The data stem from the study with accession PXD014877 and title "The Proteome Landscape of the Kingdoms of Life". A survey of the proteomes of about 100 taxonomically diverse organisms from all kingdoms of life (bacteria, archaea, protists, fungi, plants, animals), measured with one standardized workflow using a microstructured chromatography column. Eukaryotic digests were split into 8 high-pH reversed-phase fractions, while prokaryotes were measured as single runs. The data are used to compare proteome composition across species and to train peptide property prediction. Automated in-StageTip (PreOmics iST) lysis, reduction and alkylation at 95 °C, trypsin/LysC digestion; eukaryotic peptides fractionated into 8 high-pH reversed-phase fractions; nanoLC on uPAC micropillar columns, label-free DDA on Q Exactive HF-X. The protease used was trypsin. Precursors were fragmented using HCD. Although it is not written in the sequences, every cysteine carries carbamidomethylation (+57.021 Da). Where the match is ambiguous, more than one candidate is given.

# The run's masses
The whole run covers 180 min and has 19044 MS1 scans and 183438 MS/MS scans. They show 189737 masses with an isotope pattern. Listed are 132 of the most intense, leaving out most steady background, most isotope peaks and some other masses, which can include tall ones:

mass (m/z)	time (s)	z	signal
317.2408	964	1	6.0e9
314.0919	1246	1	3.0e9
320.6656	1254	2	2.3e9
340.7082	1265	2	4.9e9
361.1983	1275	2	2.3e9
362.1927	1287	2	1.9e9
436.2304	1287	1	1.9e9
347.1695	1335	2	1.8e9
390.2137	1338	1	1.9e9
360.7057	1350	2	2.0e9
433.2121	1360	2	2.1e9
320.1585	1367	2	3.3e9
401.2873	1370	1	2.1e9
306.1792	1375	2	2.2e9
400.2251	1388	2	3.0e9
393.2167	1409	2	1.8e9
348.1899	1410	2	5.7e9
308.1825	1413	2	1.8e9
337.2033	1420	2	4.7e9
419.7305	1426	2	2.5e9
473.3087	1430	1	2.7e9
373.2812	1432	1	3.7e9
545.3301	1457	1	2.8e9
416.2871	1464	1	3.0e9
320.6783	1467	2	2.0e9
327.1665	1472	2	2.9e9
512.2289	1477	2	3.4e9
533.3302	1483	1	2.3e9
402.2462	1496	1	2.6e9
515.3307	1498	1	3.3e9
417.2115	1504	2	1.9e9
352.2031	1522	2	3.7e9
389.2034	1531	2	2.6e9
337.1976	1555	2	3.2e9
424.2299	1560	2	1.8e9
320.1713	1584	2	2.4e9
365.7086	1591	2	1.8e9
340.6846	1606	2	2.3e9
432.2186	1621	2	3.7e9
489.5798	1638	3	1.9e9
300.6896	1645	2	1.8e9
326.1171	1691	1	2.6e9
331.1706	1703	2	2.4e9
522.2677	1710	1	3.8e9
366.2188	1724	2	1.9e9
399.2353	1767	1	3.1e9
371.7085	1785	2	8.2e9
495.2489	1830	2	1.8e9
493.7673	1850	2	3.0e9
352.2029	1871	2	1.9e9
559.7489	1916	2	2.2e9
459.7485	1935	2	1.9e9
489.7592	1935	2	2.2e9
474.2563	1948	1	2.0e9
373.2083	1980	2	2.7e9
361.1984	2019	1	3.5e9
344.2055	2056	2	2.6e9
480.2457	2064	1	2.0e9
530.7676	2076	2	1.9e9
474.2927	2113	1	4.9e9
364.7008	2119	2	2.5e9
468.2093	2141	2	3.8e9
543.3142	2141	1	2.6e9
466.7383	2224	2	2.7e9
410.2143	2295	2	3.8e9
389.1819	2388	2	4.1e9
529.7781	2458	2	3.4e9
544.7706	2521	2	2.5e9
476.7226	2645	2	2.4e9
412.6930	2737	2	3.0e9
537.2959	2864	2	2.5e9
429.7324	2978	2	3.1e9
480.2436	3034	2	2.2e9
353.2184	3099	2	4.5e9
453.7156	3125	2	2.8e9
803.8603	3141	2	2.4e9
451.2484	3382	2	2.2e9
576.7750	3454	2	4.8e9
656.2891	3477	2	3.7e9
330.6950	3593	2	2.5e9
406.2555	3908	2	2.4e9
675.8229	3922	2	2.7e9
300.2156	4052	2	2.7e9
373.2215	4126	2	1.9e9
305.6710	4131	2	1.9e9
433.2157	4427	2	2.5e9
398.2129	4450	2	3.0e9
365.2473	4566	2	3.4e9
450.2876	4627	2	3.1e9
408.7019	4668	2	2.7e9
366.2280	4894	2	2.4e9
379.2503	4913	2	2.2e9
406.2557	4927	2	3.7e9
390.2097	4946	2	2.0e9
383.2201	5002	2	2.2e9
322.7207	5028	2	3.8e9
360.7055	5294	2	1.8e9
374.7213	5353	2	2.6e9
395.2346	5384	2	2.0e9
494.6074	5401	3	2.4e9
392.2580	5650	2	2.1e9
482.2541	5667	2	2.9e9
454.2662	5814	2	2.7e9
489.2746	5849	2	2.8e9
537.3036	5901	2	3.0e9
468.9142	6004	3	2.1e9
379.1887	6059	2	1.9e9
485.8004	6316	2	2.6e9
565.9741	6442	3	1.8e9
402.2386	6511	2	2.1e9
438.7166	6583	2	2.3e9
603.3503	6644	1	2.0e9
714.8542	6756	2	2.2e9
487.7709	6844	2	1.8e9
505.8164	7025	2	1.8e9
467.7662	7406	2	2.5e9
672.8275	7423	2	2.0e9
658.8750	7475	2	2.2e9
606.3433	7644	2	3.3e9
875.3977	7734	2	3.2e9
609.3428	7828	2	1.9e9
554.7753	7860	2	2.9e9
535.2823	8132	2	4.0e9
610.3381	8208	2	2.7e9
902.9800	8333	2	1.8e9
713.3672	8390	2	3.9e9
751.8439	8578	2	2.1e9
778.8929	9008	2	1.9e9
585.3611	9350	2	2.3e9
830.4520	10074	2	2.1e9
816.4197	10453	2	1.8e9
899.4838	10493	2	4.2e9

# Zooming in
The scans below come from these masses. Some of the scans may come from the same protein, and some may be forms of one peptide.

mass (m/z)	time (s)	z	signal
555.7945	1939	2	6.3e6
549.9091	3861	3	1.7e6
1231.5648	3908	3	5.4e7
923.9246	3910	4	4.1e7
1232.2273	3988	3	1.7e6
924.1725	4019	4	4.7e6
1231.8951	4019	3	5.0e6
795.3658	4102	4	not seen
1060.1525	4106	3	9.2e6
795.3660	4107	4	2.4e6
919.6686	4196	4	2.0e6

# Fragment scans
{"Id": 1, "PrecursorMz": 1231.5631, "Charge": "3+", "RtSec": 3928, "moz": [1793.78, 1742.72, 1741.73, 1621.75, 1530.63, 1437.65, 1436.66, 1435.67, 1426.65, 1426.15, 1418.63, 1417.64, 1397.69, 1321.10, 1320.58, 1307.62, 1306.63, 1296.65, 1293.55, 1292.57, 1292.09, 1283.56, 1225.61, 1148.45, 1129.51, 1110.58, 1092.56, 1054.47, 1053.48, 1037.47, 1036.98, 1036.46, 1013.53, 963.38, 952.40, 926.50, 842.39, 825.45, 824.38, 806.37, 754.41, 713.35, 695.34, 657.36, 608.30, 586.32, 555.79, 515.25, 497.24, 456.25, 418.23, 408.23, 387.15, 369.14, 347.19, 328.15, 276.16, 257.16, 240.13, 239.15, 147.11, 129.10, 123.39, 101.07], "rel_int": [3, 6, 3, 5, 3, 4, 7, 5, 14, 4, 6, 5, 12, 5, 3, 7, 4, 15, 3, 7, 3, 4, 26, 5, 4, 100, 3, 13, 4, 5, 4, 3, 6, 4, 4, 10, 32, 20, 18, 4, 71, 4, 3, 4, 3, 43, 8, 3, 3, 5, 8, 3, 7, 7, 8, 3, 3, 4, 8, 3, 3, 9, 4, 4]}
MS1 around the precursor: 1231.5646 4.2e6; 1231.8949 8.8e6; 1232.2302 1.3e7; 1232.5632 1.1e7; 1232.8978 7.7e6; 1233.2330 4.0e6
Suggested sequence: EEQKPTEPNGPVEGQGDGSSGSQTADPSTAPAPAAAEK
Confidence: confident
Labelled peaks:
147.11 y1
276.16 y2
347.19 y3
418.23 y4
586.32 y6
657.36 y7
754.41 y8
825.45 y9
926.50 y10
1013.53 y11
1110.58 y12
555.79 y12++
1225.61 y13
1296.65 y14
1397.69 y15
1036.98 y23++
1129.51 y25++
1292.09 y28++
1426.15 y31++
387.15 b3
515.25 b4
713.35 b6
842.39 b7
1053.48 b9
1306.63 b12
1435.67 b13
129.10 y1-H2O
1092.56 y12-H2O
369.14 b3-H2O
497.24 b4-H2O
695.34 b6-H2O
824.38 b7-H2O
1036.46 b9-NH3
1418.63 b13-NH3
1283.56 b26-NH3++
240.13 internal APA
257.16 internal QK
328.15 internal PTE
408.23 internal PAPAA
456.25 internal KPTE
101.07 imm Q

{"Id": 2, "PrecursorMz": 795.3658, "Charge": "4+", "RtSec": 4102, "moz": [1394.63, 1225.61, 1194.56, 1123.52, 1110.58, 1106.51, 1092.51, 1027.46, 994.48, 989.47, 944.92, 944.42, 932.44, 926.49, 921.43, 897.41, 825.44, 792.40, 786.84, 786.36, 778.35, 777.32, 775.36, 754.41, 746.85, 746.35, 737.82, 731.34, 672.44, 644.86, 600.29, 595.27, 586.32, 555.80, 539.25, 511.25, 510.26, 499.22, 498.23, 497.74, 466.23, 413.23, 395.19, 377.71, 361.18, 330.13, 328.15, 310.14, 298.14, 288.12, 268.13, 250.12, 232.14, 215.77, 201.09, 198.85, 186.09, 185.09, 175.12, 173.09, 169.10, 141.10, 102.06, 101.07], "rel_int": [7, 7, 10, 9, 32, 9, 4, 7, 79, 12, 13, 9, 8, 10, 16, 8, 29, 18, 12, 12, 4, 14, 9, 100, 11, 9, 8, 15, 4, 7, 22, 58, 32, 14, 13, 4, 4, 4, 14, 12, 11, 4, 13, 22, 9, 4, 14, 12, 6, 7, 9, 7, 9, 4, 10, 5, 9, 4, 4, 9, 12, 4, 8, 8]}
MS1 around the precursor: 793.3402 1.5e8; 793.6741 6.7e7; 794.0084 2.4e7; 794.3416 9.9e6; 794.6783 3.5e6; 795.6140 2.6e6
Compared with scan 1, this peptide measures about 514.23 Da lighter. The peaks in common include that scan's y6, y8, y9, y10, y12, y12++ and y13. Moved by the same mass: that scan's b7 to 328.15 (b3 here), b9 to 539.25 (b5 here), b12 to 792.40 (b8 here), b13 to 921.43 (b9 here).
Suggested sequence: PTEPNGPVEGQGDGSSGSQTADPSTAPAPAAAEK
Confidence: fairly confident
Labelled peaks:
586.32 y6
754.41 y8
377.71 y8++
825.44 y9
413.23 y9++
926.49 y10
1110.58 y12
555.80 y12++
1225.61 y13
328.15 b3
539.25 b5
792.40 b8
921.43 b9
1106.51 b11
1092.51 y24-NH3++
310.14 b3-H2O
775.36 b8-NH3
511.25 a5
288.12 internal TAD
101.07 imm Q
102.06 imm E

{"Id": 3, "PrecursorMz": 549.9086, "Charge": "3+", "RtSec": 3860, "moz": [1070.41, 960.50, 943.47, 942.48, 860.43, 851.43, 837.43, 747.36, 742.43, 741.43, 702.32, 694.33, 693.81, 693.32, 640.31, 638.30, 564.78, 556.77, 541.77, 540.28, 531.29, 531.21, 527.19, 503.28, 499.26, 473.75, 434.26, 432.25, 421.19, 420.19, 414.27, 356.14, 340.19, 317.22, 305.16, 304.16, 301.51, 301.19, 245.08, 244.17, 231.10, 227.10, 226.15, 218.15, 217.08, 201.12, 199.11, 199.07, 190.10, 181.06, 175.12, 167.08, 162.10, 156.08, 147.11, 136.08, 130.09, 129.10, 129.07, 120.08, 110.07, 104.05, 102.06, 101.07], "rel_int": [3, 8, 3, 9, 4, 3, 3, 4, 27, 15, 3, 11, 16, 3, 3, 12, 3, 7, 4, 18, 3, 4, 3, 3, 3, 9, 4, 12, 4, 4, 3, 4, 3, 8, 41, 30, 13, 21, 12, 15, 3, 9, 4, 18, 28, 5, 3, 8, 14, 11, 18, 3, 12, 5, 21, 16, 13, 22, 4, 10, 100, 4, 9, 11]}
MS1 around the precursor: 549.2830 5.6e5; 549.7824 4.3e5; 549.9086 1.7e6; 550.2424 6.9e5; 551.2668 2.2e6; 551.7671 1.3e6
Suggested sequence: DEQYDHLDEADVAK
Confidence: confident
Labelled peaks:
147.11 y1
218.15 y2
317.22 y3
432.25 y4
503.28 y5
747.36 y7
860.43 y8
499.26 y9++
556.77 y10++
638.30 y11++
702.32 y12++
245.08 b2
129.10 y1-H2O
130.09 y1-NH3
201.12 y2-NH3
693.32 y12-H2O++
693.81 y12-NH3++
217.08 a2
101.07 imm Q
102.06 imm E
110.07 imm H
136.08 imm Y

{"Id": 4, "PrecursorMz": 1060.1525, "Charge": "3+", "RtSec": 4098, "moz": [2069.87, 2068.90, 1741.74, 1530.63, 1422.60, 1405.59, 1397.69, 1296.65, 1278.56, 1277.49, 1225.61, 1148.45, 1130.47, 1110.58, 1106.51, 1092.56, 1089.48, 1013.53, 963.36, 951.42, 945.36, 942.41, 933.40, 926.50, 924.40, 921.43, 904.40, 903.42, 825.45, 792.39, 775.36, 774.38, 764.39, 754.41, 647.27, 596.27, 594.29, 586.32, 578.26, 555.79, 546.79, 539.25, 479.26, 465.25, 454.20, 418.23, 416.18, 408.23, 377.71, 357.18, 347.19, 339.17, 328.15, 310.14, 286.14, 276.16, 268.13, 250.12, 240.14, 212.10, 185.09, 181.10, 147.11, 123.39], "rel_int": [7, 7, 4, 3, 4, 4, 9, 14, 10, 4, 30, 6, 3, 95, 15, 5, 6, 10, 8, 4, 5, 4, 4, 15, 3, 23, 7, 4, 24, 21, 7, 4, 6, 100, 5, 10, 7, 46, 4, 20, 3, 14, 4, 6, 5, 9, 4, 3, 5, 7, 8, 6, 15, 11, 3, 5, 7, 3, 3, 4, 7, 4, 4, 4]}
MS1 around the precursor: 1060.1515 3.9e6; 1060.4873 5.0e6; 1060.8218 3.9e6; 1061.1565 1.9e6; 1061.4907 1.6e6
The same neutral mass as scan 2, at another charge and at about the same time. Recurring here: scan 2's y6, y8, y8++, y9, y10, y12, y12++ and y13.
Suggested sequence: PTEPNGPVEGQGDGSSGSQTADPSTAPAPAAAEK
Confidence: confident
Labelled peaks:
147.11 y1
276.16 y2
347.19 y3
418.23 y4
586.32 y6
754.41 y8
377.71 y8++
825.45 y9
926.50 y10
1013.53 y11
1110.58 y12
555.79 y12++
1225.61 y13
1296.65 y14
1397.69 y15
328.15 b3
539.25 b5
596.27 b6
792.39 b8
921.43 b9
1106.51 b11
1278.56 b13
546.79 y12-H2O++
181.10 b2-H2O
310.14 b3-H2O
578.26 b6-H2O
774.38 b8-H2O
775.36 b8-NH3
903.42 b9-H2O
904.40 b9-NH3
1089.48 b11-NH3
1405.59 b15-NH3
764.39 a8
185.09 internal PS
212.10 internal PN
240.14 internal APA
268.13 internal VEG-H2O
286.14 internal VEG
357.18 internal PSTA
408.23 internal PAPAA
416.18 internal QTAD
465.25 internal PNGPV
479.26 internal PAPAAA
594.29 internal PNGPVE

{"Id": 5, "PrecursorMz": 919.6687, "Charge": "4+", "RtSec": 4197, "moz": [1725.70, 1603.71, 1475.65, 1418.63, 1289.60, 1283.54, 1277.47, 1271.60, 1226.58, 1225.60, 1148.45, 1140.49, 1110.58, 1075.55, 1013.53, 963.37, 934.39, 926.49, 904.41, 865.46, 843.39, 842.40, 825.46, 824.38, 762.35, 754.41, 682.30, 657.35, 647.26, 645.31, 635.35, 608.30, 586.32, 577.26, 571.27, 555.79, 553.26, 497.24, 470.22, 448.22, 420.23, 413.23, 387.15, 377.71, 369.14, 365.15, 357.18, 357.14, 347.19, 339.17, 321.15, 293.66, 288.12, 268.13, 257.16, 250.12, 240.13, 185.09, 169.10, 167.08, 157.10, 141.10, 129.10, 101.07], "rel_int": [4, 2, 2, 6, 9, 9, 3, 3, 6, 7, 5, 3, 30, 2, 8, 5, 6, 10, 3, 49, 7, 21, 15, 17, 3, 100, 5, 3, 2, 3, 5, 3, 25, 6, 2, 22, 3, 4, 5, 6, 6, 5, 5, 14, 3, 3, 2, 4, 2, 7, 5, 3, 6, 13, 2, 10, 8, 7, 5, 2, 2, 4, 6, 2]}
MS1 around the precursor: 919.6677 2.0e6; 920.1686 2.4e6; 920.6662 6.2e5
Suggested sequence: EEQKPTEPN[Ammonia-loss]GPVEGQGDGSSGSQTADPSTAPAPAAAEK
Confidence: doubtful
Labelled peaks:
347.19 y3
586.32 y6
293.66 y6++
657.35 y7
754.41 y8
377.71 y8++
825.46 y9
413.23 y9++
926.49 y10
1013.53 y11
1110.58 y12
555.79 y12++
1225.60 y13
387.15 b3
357.18 b6++
842.40 b7
470.22 b8++
1289.60 b12
645.31 b12++
1418.63 b13
1475.65 b14
1603.71 b15
1283.54 b26++
129.10 y1-H2O
369.14 b3-H2O
497.24 b4-H2O
824.38 b7-H2O
1271.60 b12-H2O
141.10 internal AP-CO
157.10 internal PS-CO
167.08 internal PS-H2O
169.10 internal AP
185.09 internal PS
240.13 internal APA
257.16 internal QK
288.12 internal TAD
448.22 internal PN[Ammonia-loss]GPV
577.26 internal PN[Ammonia-loss]GPVE
101.07 imm Q

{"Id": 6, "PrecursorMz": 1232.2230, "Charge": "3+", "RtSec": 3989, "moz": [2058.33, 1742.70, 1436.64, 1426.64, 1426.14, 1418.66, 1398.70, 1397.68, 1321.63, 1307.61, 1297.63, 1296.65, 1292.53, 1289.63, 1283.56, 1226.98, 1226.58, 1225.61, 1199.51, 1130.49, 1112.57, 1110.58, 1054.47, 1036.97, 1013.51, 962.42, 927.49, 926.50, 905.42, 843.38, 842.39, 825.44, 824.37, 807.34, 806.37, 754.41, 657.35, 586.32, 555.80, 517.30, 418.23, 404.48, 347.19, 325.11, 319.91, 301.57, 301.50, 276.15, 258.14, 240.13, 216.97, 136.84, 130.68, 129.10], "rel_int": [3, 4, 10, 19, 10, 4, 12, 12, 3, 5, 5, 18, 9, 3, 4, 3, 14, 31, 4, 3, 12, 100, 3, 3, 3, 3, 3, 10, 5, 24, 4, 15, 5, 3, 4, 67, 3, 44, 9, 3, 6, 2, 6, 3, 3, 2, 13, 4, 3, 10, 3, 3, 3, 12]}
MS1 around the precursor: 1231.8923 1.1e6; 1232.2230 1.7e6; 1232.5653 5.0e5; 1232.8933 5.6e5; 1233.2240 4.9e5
Suggested sequence: EEQKPTEPN[Deamidated]GPVEGQGDGSSGSQTADPSTAPAPAAAEK at M+1
Confidence: fairly confident
Labelled peaks:
276.15 y2
347.19 y3
418.23 y4
586.32 y6
657.35 y7
754.41 y8
825.44 y9
926.50 y10
1013.51 y11
1110.58 y12
555.80 y12++
1225.61 y13
1296.65 y14
1397.68 y15
1036.97 y23++
1426.64 y31++
842.39 b7
1054.47 b9
1307.61 b12
1436.64 b13
1199.51 b24++
1292.53 b26++
129.10 y1-H2O
258.14 y2-H2O
824.37 b7-H2O
1418.66 b13-H2O
1283.56 b26-H2O++
240.13 internal APA

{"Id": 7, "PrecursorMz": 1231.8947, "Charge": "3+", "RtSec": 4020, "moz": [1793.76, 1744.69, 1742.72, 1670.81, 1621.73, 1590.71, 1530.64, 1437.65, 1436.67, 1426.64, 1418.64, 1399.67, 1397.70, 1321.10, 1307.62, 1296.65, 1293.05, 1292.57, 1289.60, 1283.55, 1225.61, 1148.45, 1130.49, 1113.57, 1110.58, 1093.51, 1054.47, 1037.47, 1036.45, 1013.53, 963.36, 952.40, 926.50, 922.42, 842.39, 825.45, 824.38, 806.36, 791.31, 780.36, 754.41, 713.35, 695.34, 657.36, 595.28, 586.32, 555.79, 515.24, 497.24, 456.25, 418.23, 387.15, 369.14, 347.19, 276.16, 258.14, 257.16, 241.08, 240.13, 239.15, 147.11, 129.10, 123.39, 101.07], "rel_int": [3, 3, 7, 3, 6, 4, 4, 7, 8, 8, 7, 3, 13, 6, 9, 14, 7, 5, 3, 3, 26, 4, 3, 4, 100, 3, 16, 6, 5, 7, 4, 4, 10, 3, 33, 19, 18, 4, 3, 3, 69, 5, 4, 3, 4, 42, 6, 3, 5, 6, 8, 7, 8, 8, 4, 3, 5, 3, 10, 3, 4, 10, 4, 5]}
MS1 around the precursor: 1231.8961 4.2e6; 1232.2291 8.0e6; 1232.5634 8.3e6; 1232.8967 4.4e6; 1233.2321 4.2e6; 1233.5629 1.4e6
Relative to scan 1, the neutral mass is about 0.99 Da heavier. Recurring here: scan 1's y9, y10, y11, y12, y12++, y13, y14 and y15. Moved by the same mass, divided by the ion's charge: scan 1's b9 to 1054.47, b12 to 1307.62, b13 to 1436.67, y31++ to 1426.64.
Suggested sequence: EEQKPTEPN[Deamidated]GPVEGQGDGSSGSQTADPSTAPAPAAAEK
Confidence: fairly confident
Labelled peaks:
147.11 y1
276.16 y2
347.19 y3
418.23 y4
586.32 y6
657.36 y7
754.41 y8
825.45 y9
926.50 y10
1013.53 y11
1110.58 y12
555.79 y12++
1225.61 y13
1296.65 y14
1397.70 y15
922.42 y20++
1426.64 y31++
387.15 b3
515.24 b4
713.35 b6
842.39 b7
1054.47 b9
1307.62 b12
1436.67 b13
1621.73 b15
1793.76 b17
1292.57 b26++
129.10 y1-H2O
258.14 y2-H2O
241.08 b2-H2O
369.14 b3-H2O
497.24 b4-H2O
595.28 b5-NH3
695.34 b6-H2O
824.38 b7-H2O
1036.45 b9-H2O
1289.60 b12-H2O
1418.64 b13-H2O
1283.55 b26-H2O++
240.13 internal APA
257.16 internal QK
456.25 internal KPTE
101.07 imm Q

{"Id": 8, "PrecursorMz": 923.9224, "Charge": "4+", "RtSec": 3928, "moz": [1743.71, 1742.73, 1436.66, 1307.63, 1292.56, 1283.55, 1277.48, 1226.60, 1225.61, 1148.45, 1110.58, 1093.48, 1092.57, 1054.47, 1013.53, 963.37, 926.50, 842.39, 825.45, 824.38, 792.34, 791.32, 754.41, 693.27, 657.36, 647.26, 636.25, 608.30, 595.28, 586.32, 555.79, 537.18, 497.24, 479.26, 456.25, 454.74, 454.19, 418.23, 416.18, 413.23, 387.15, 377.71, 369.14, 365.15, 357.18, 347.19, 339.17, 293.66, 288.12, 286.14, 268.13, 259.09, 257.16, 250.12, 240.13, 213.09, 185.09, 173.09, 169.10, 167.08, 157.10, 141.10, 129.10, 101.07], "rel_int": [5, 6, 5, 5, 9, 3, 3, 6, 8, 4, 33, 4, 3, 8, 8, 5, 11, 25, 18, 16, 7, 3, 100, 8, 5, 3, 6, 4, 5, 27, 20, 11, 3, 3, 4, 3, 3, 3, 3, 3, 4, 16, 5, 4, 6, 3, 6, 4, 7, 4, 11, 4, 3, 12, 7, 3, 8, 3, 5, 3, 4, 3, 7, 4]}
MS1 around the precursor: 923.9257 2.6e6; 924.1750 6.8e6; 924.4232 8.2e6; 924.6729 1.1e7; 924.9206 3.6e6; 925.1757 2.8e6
The same neutral mass as scan 1, at another charge and at about the same time. Recurring here: scan 1's y7, y8, y9, y10, y11, y12, y12++ and y13.
Suggested sequence: EEQKPTEPNGPVEGQGDGSSGSQTADPSTAPAPAAAEK
Confidence: fairly confident
Labelled peaks:
347.19 y3
418.23 y4
586.32 y6
293.66 y6++
657.36 y7
754.41 y8
377.71 y8++
825.45 y9
413.23 y9++
926.50 y10
1013.53 y11
1110.58 y12
555.79 y12++
1225.61 y13
259.09 b2
387.15 b3
357.18 b6++
842.39 b7
129.10 y1-H2O
454.74 y10-H2O++
1092.57 y12-H2O
369.14 b3-H2O
497.24 b4-H2O
595.28 b5-NH3
824.38 b7-H2O
1093.48 b10-NH3
1283.55 b26-NH3++
141.10 internal AP-CO
157.10 internal PS-CO
167.08 internal PS-H2O
169.10 internal AP
173.09 internal TA
185.09 internal PS
213.09 internal DP
240.13 internal APA
257.16 internal QK
268.13 internal VEG-H2O
286.14 internal VEG
288.12 internal TAD
416.18 internal QTAD
456.25 internal KPTE
479.26 internal PAPAAA
101.07 imm Q

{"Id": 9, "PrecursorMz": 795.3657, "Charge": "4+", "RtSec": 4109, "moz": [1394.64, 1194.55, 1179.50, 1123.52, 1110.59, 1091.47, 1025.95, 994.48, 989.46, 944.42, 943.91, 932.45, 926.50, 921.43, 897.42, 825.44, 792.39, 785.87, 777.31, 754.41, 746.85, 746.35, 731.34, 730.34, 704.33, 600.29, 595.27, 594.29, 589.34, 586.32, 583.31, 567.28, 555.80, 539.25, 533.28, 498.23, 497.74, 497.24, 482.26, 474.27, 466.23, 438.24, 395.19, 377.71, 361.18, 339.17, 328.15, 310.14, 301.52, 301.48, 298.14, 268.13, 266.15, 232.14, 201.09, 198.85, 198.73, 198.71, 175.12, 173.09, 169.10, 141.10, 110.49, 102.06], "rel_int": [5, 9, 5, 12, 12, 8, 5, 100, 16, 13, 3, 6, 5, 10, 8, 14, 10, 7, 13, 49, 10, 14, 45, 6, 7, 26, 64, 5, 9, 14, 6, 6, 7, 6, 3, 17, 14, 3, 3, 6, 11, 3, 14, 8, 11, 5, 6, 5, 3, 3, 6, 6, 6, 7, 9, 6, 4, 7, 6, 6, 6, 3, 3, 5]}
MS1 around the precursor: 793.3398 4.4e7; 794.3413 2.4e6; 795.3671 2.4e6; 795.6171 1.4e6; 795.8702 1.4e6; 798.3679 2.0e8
Same precursor as scan 2 and at about the same time. Recurring here: scan 2's b5, b8, b9, y6, y8, y8++, y10 and y12++.
Suggested sequence: PTEPNGPVEGQGDGSSGSQTADPSTAPAPAAAEK
Confidence: fairly confident
Labelled peaks:
586.32 y6
754.41 y8
377.71 y8++
926.50 y10
555.80 y12++
328.15 b3
539.25 b5
792.39 b8
921.43 b9
310.14 b3-H2O
266.15 internal PAP
594.29 internal PNGPVE
102.06 imm E

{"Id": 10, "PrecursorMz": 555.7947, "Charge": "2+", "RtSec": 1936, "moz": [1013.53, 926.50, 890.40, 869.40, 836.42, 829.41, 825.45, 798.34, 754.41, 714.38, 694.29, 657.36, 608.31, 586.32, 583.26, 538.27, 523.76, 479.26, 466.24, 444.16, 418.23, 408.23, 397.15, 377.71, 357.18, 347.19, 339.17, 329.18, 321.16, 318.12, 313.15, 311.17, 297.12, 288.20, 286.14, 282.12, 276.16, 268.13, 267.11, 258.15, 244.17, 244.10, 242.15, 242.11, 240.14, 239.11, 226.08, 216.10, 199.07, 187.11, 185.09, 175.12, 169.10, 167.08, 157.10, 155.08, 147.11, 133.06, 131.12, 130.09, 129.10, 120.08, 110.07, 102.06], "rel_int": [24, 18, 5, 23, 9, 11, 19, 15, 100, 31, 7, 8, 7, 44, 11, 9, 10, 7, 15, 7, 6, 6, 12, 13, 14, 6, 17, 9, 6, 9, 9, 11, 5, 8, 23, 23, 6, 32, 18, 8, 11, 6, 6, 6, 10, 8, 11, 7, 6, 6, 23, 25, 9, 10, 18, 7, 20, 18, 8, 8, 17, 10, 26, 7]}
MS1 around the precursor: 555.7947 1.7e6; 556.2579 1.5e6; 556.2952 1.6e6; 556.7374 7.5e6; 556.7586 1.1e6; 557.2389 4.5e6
Against scan 9, the neutral mass is about 2067.86 Da lighter. Recurring here: scan 9's y6, y8, y8++ and y10.
Suggested sequence: PSTAPAPAAAEK
Confidence: confident
Labelled peaks:
147.11 y1
276.16 y2
347.19 y3
418.23 y4
586.32 y6
657.36 y7
329.18 y7++
754.41 y8
377.71 y8++
825.45 y9
926.50 y10
1013.53 y11
185.09 b2
286.14 b3
357.18 b4
129.10 y1-H2O
130.09 y1-NH3
167.08 b2-H2O
268.13 b3-H2O
339.17 b4-H2O
157.10 a2
258.15 a3
169.10 internal AP
240.14 internal APA
311.17 internal APAA
479.26 internal PAPAAA
102.06 imm E

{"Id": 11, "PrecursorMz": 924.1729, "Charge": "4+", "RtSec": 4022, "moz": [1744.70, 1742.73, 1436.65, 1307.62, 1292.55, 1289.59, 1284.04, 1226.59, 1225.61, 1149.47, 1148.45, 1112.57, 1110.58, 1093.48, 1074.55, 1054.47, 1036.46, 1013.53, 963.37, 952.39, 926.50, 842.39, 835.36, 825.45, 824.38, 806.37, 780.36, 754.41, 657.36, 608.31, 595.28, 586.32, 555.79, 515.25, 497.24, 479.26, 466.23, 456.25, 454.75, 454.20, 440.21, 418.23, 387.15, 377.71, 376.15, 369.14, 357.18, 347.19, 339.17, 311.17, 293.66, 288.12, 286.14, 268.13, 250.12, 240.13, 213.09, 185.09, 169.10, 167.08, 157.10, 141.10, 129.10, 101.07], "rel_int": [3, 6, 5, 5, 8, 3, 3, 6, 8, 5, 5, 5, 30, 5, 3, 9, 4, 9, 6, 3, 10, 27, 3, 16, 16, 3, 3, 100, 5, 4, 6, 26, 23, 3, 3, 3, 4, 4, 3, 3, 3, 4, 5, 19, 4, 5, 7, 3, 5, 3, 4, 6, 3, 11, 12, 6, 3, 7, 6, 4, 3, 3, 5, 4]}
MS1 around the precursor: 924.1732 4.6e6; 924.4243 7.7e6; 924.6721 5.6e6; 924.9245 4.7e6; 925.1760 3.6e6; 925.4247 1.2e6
The same neutral mass as scan 7, at another charge and at about the same time. Recurring here: scan 7's y7, y8, y9, y10, y11, y12, y12++ and y13.
Suggested sequence: EEQKPTEPN[Deamidated]GPVEGQGDGSSGSQTADPSTAPAPAAAEK
Confidence: fairly confident
Labelled peaks:
347.19 y3
418.23 y4
586.32 y6
293.66 y6++
657.36 y7
754.41 y8
377.71 y8++
825.45 y9
926.50 y10
1013.53 y11
1110.58 y12
555.79 y12++
1225.61 y13
387.15 b3
515.25 b4
357.18 b6++
842.39 b7
1054.47 b9
1307.62 b12
1436.65 b13
1292.55 b26++
129.10 y1-H2O
454.75 y10-H2O++
369.14 b3-H2O
497.24 b4-H2O
595.28 b5-NH3
824.38 b7-H2O
1036.46 b9-H2O
1093.48 b10-H2O
1289.59 b12-H2O
1284.04 b26-NH3++
141.10 internal AP-CO
157.10 internal PS-CO
167.08 internal PS-H2O
169.10 internal AP
185.09 internal PS
213.09 internal PN[Deamidated]
240.13 internal APA
268.13 internal VEG-H2O
286.14 internal VEG
288.12 internal TAD
311.17 internal APAA
440.21 internal PAAAE
456.25 internal KPTE
466.23 internal PN[Deamidated]GPV
479.26 internal PAPAAA
101.07 imm Q

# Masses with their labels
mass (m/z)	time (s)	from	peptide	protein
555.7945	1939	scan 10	PSTAPAPAAAEK	HSPA4
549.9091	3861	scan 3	DEQYDHLDEADVAK	HSPA4
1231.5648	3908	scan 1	EEQKPTEPNGPVEGQGDGSSGSQTADPSTAPAPAAAEK	HSPA4
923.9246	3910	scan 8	EEQKPTEPNGPVEGQGDGSSGSQTADPSTAPAPAAAEK	HSPA4
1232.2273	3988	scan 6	EEQKPTEPN[Deamidated]GPVEGQGDGSSGSQTADPSTAPAPAAAEK at M+1	HSPA4
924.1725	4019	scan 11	EEQKPTEPN[Deamidated]GPVEGQGDGSSGSQTADPSTAPAPAAAEK	HSPA4
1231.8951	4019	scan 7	EEQKPTEPN[Deamidated]GPVEGQGDGSSGSQTADPSTAPAPAAAEK	HSPA4
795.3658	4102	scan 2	PTEPNGPVEGQGDGSSGSQTADPSTAPAPAAAEK	HSPA4
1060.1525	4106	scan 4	PTEPNGPVEGQGDGSSGSQTADPSTAPAPAAAEK	HSPA4
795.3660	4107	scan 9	PTEPNGPVEGQGDGSSGSQTADPSTAPAPAAAEK	HSPA4
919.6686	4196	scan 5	EEQKPTEPN[Ammonia-loss]GPVEGQGDGSSGSQTADPSTAPAPAAAEK (only a guess)	HSPA4, if the peptide is right

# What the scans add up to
- Scans 1, 2, 3, 4, 6, 7, 8, 9, 10 and 11: 4 peptides of Heat shock 70 kDa protein 4 (HSPA4, A0A1D5PPF8). These scans cover residues 720-733 and 795-832 of its 840 residues. Scan 5 may belong here too.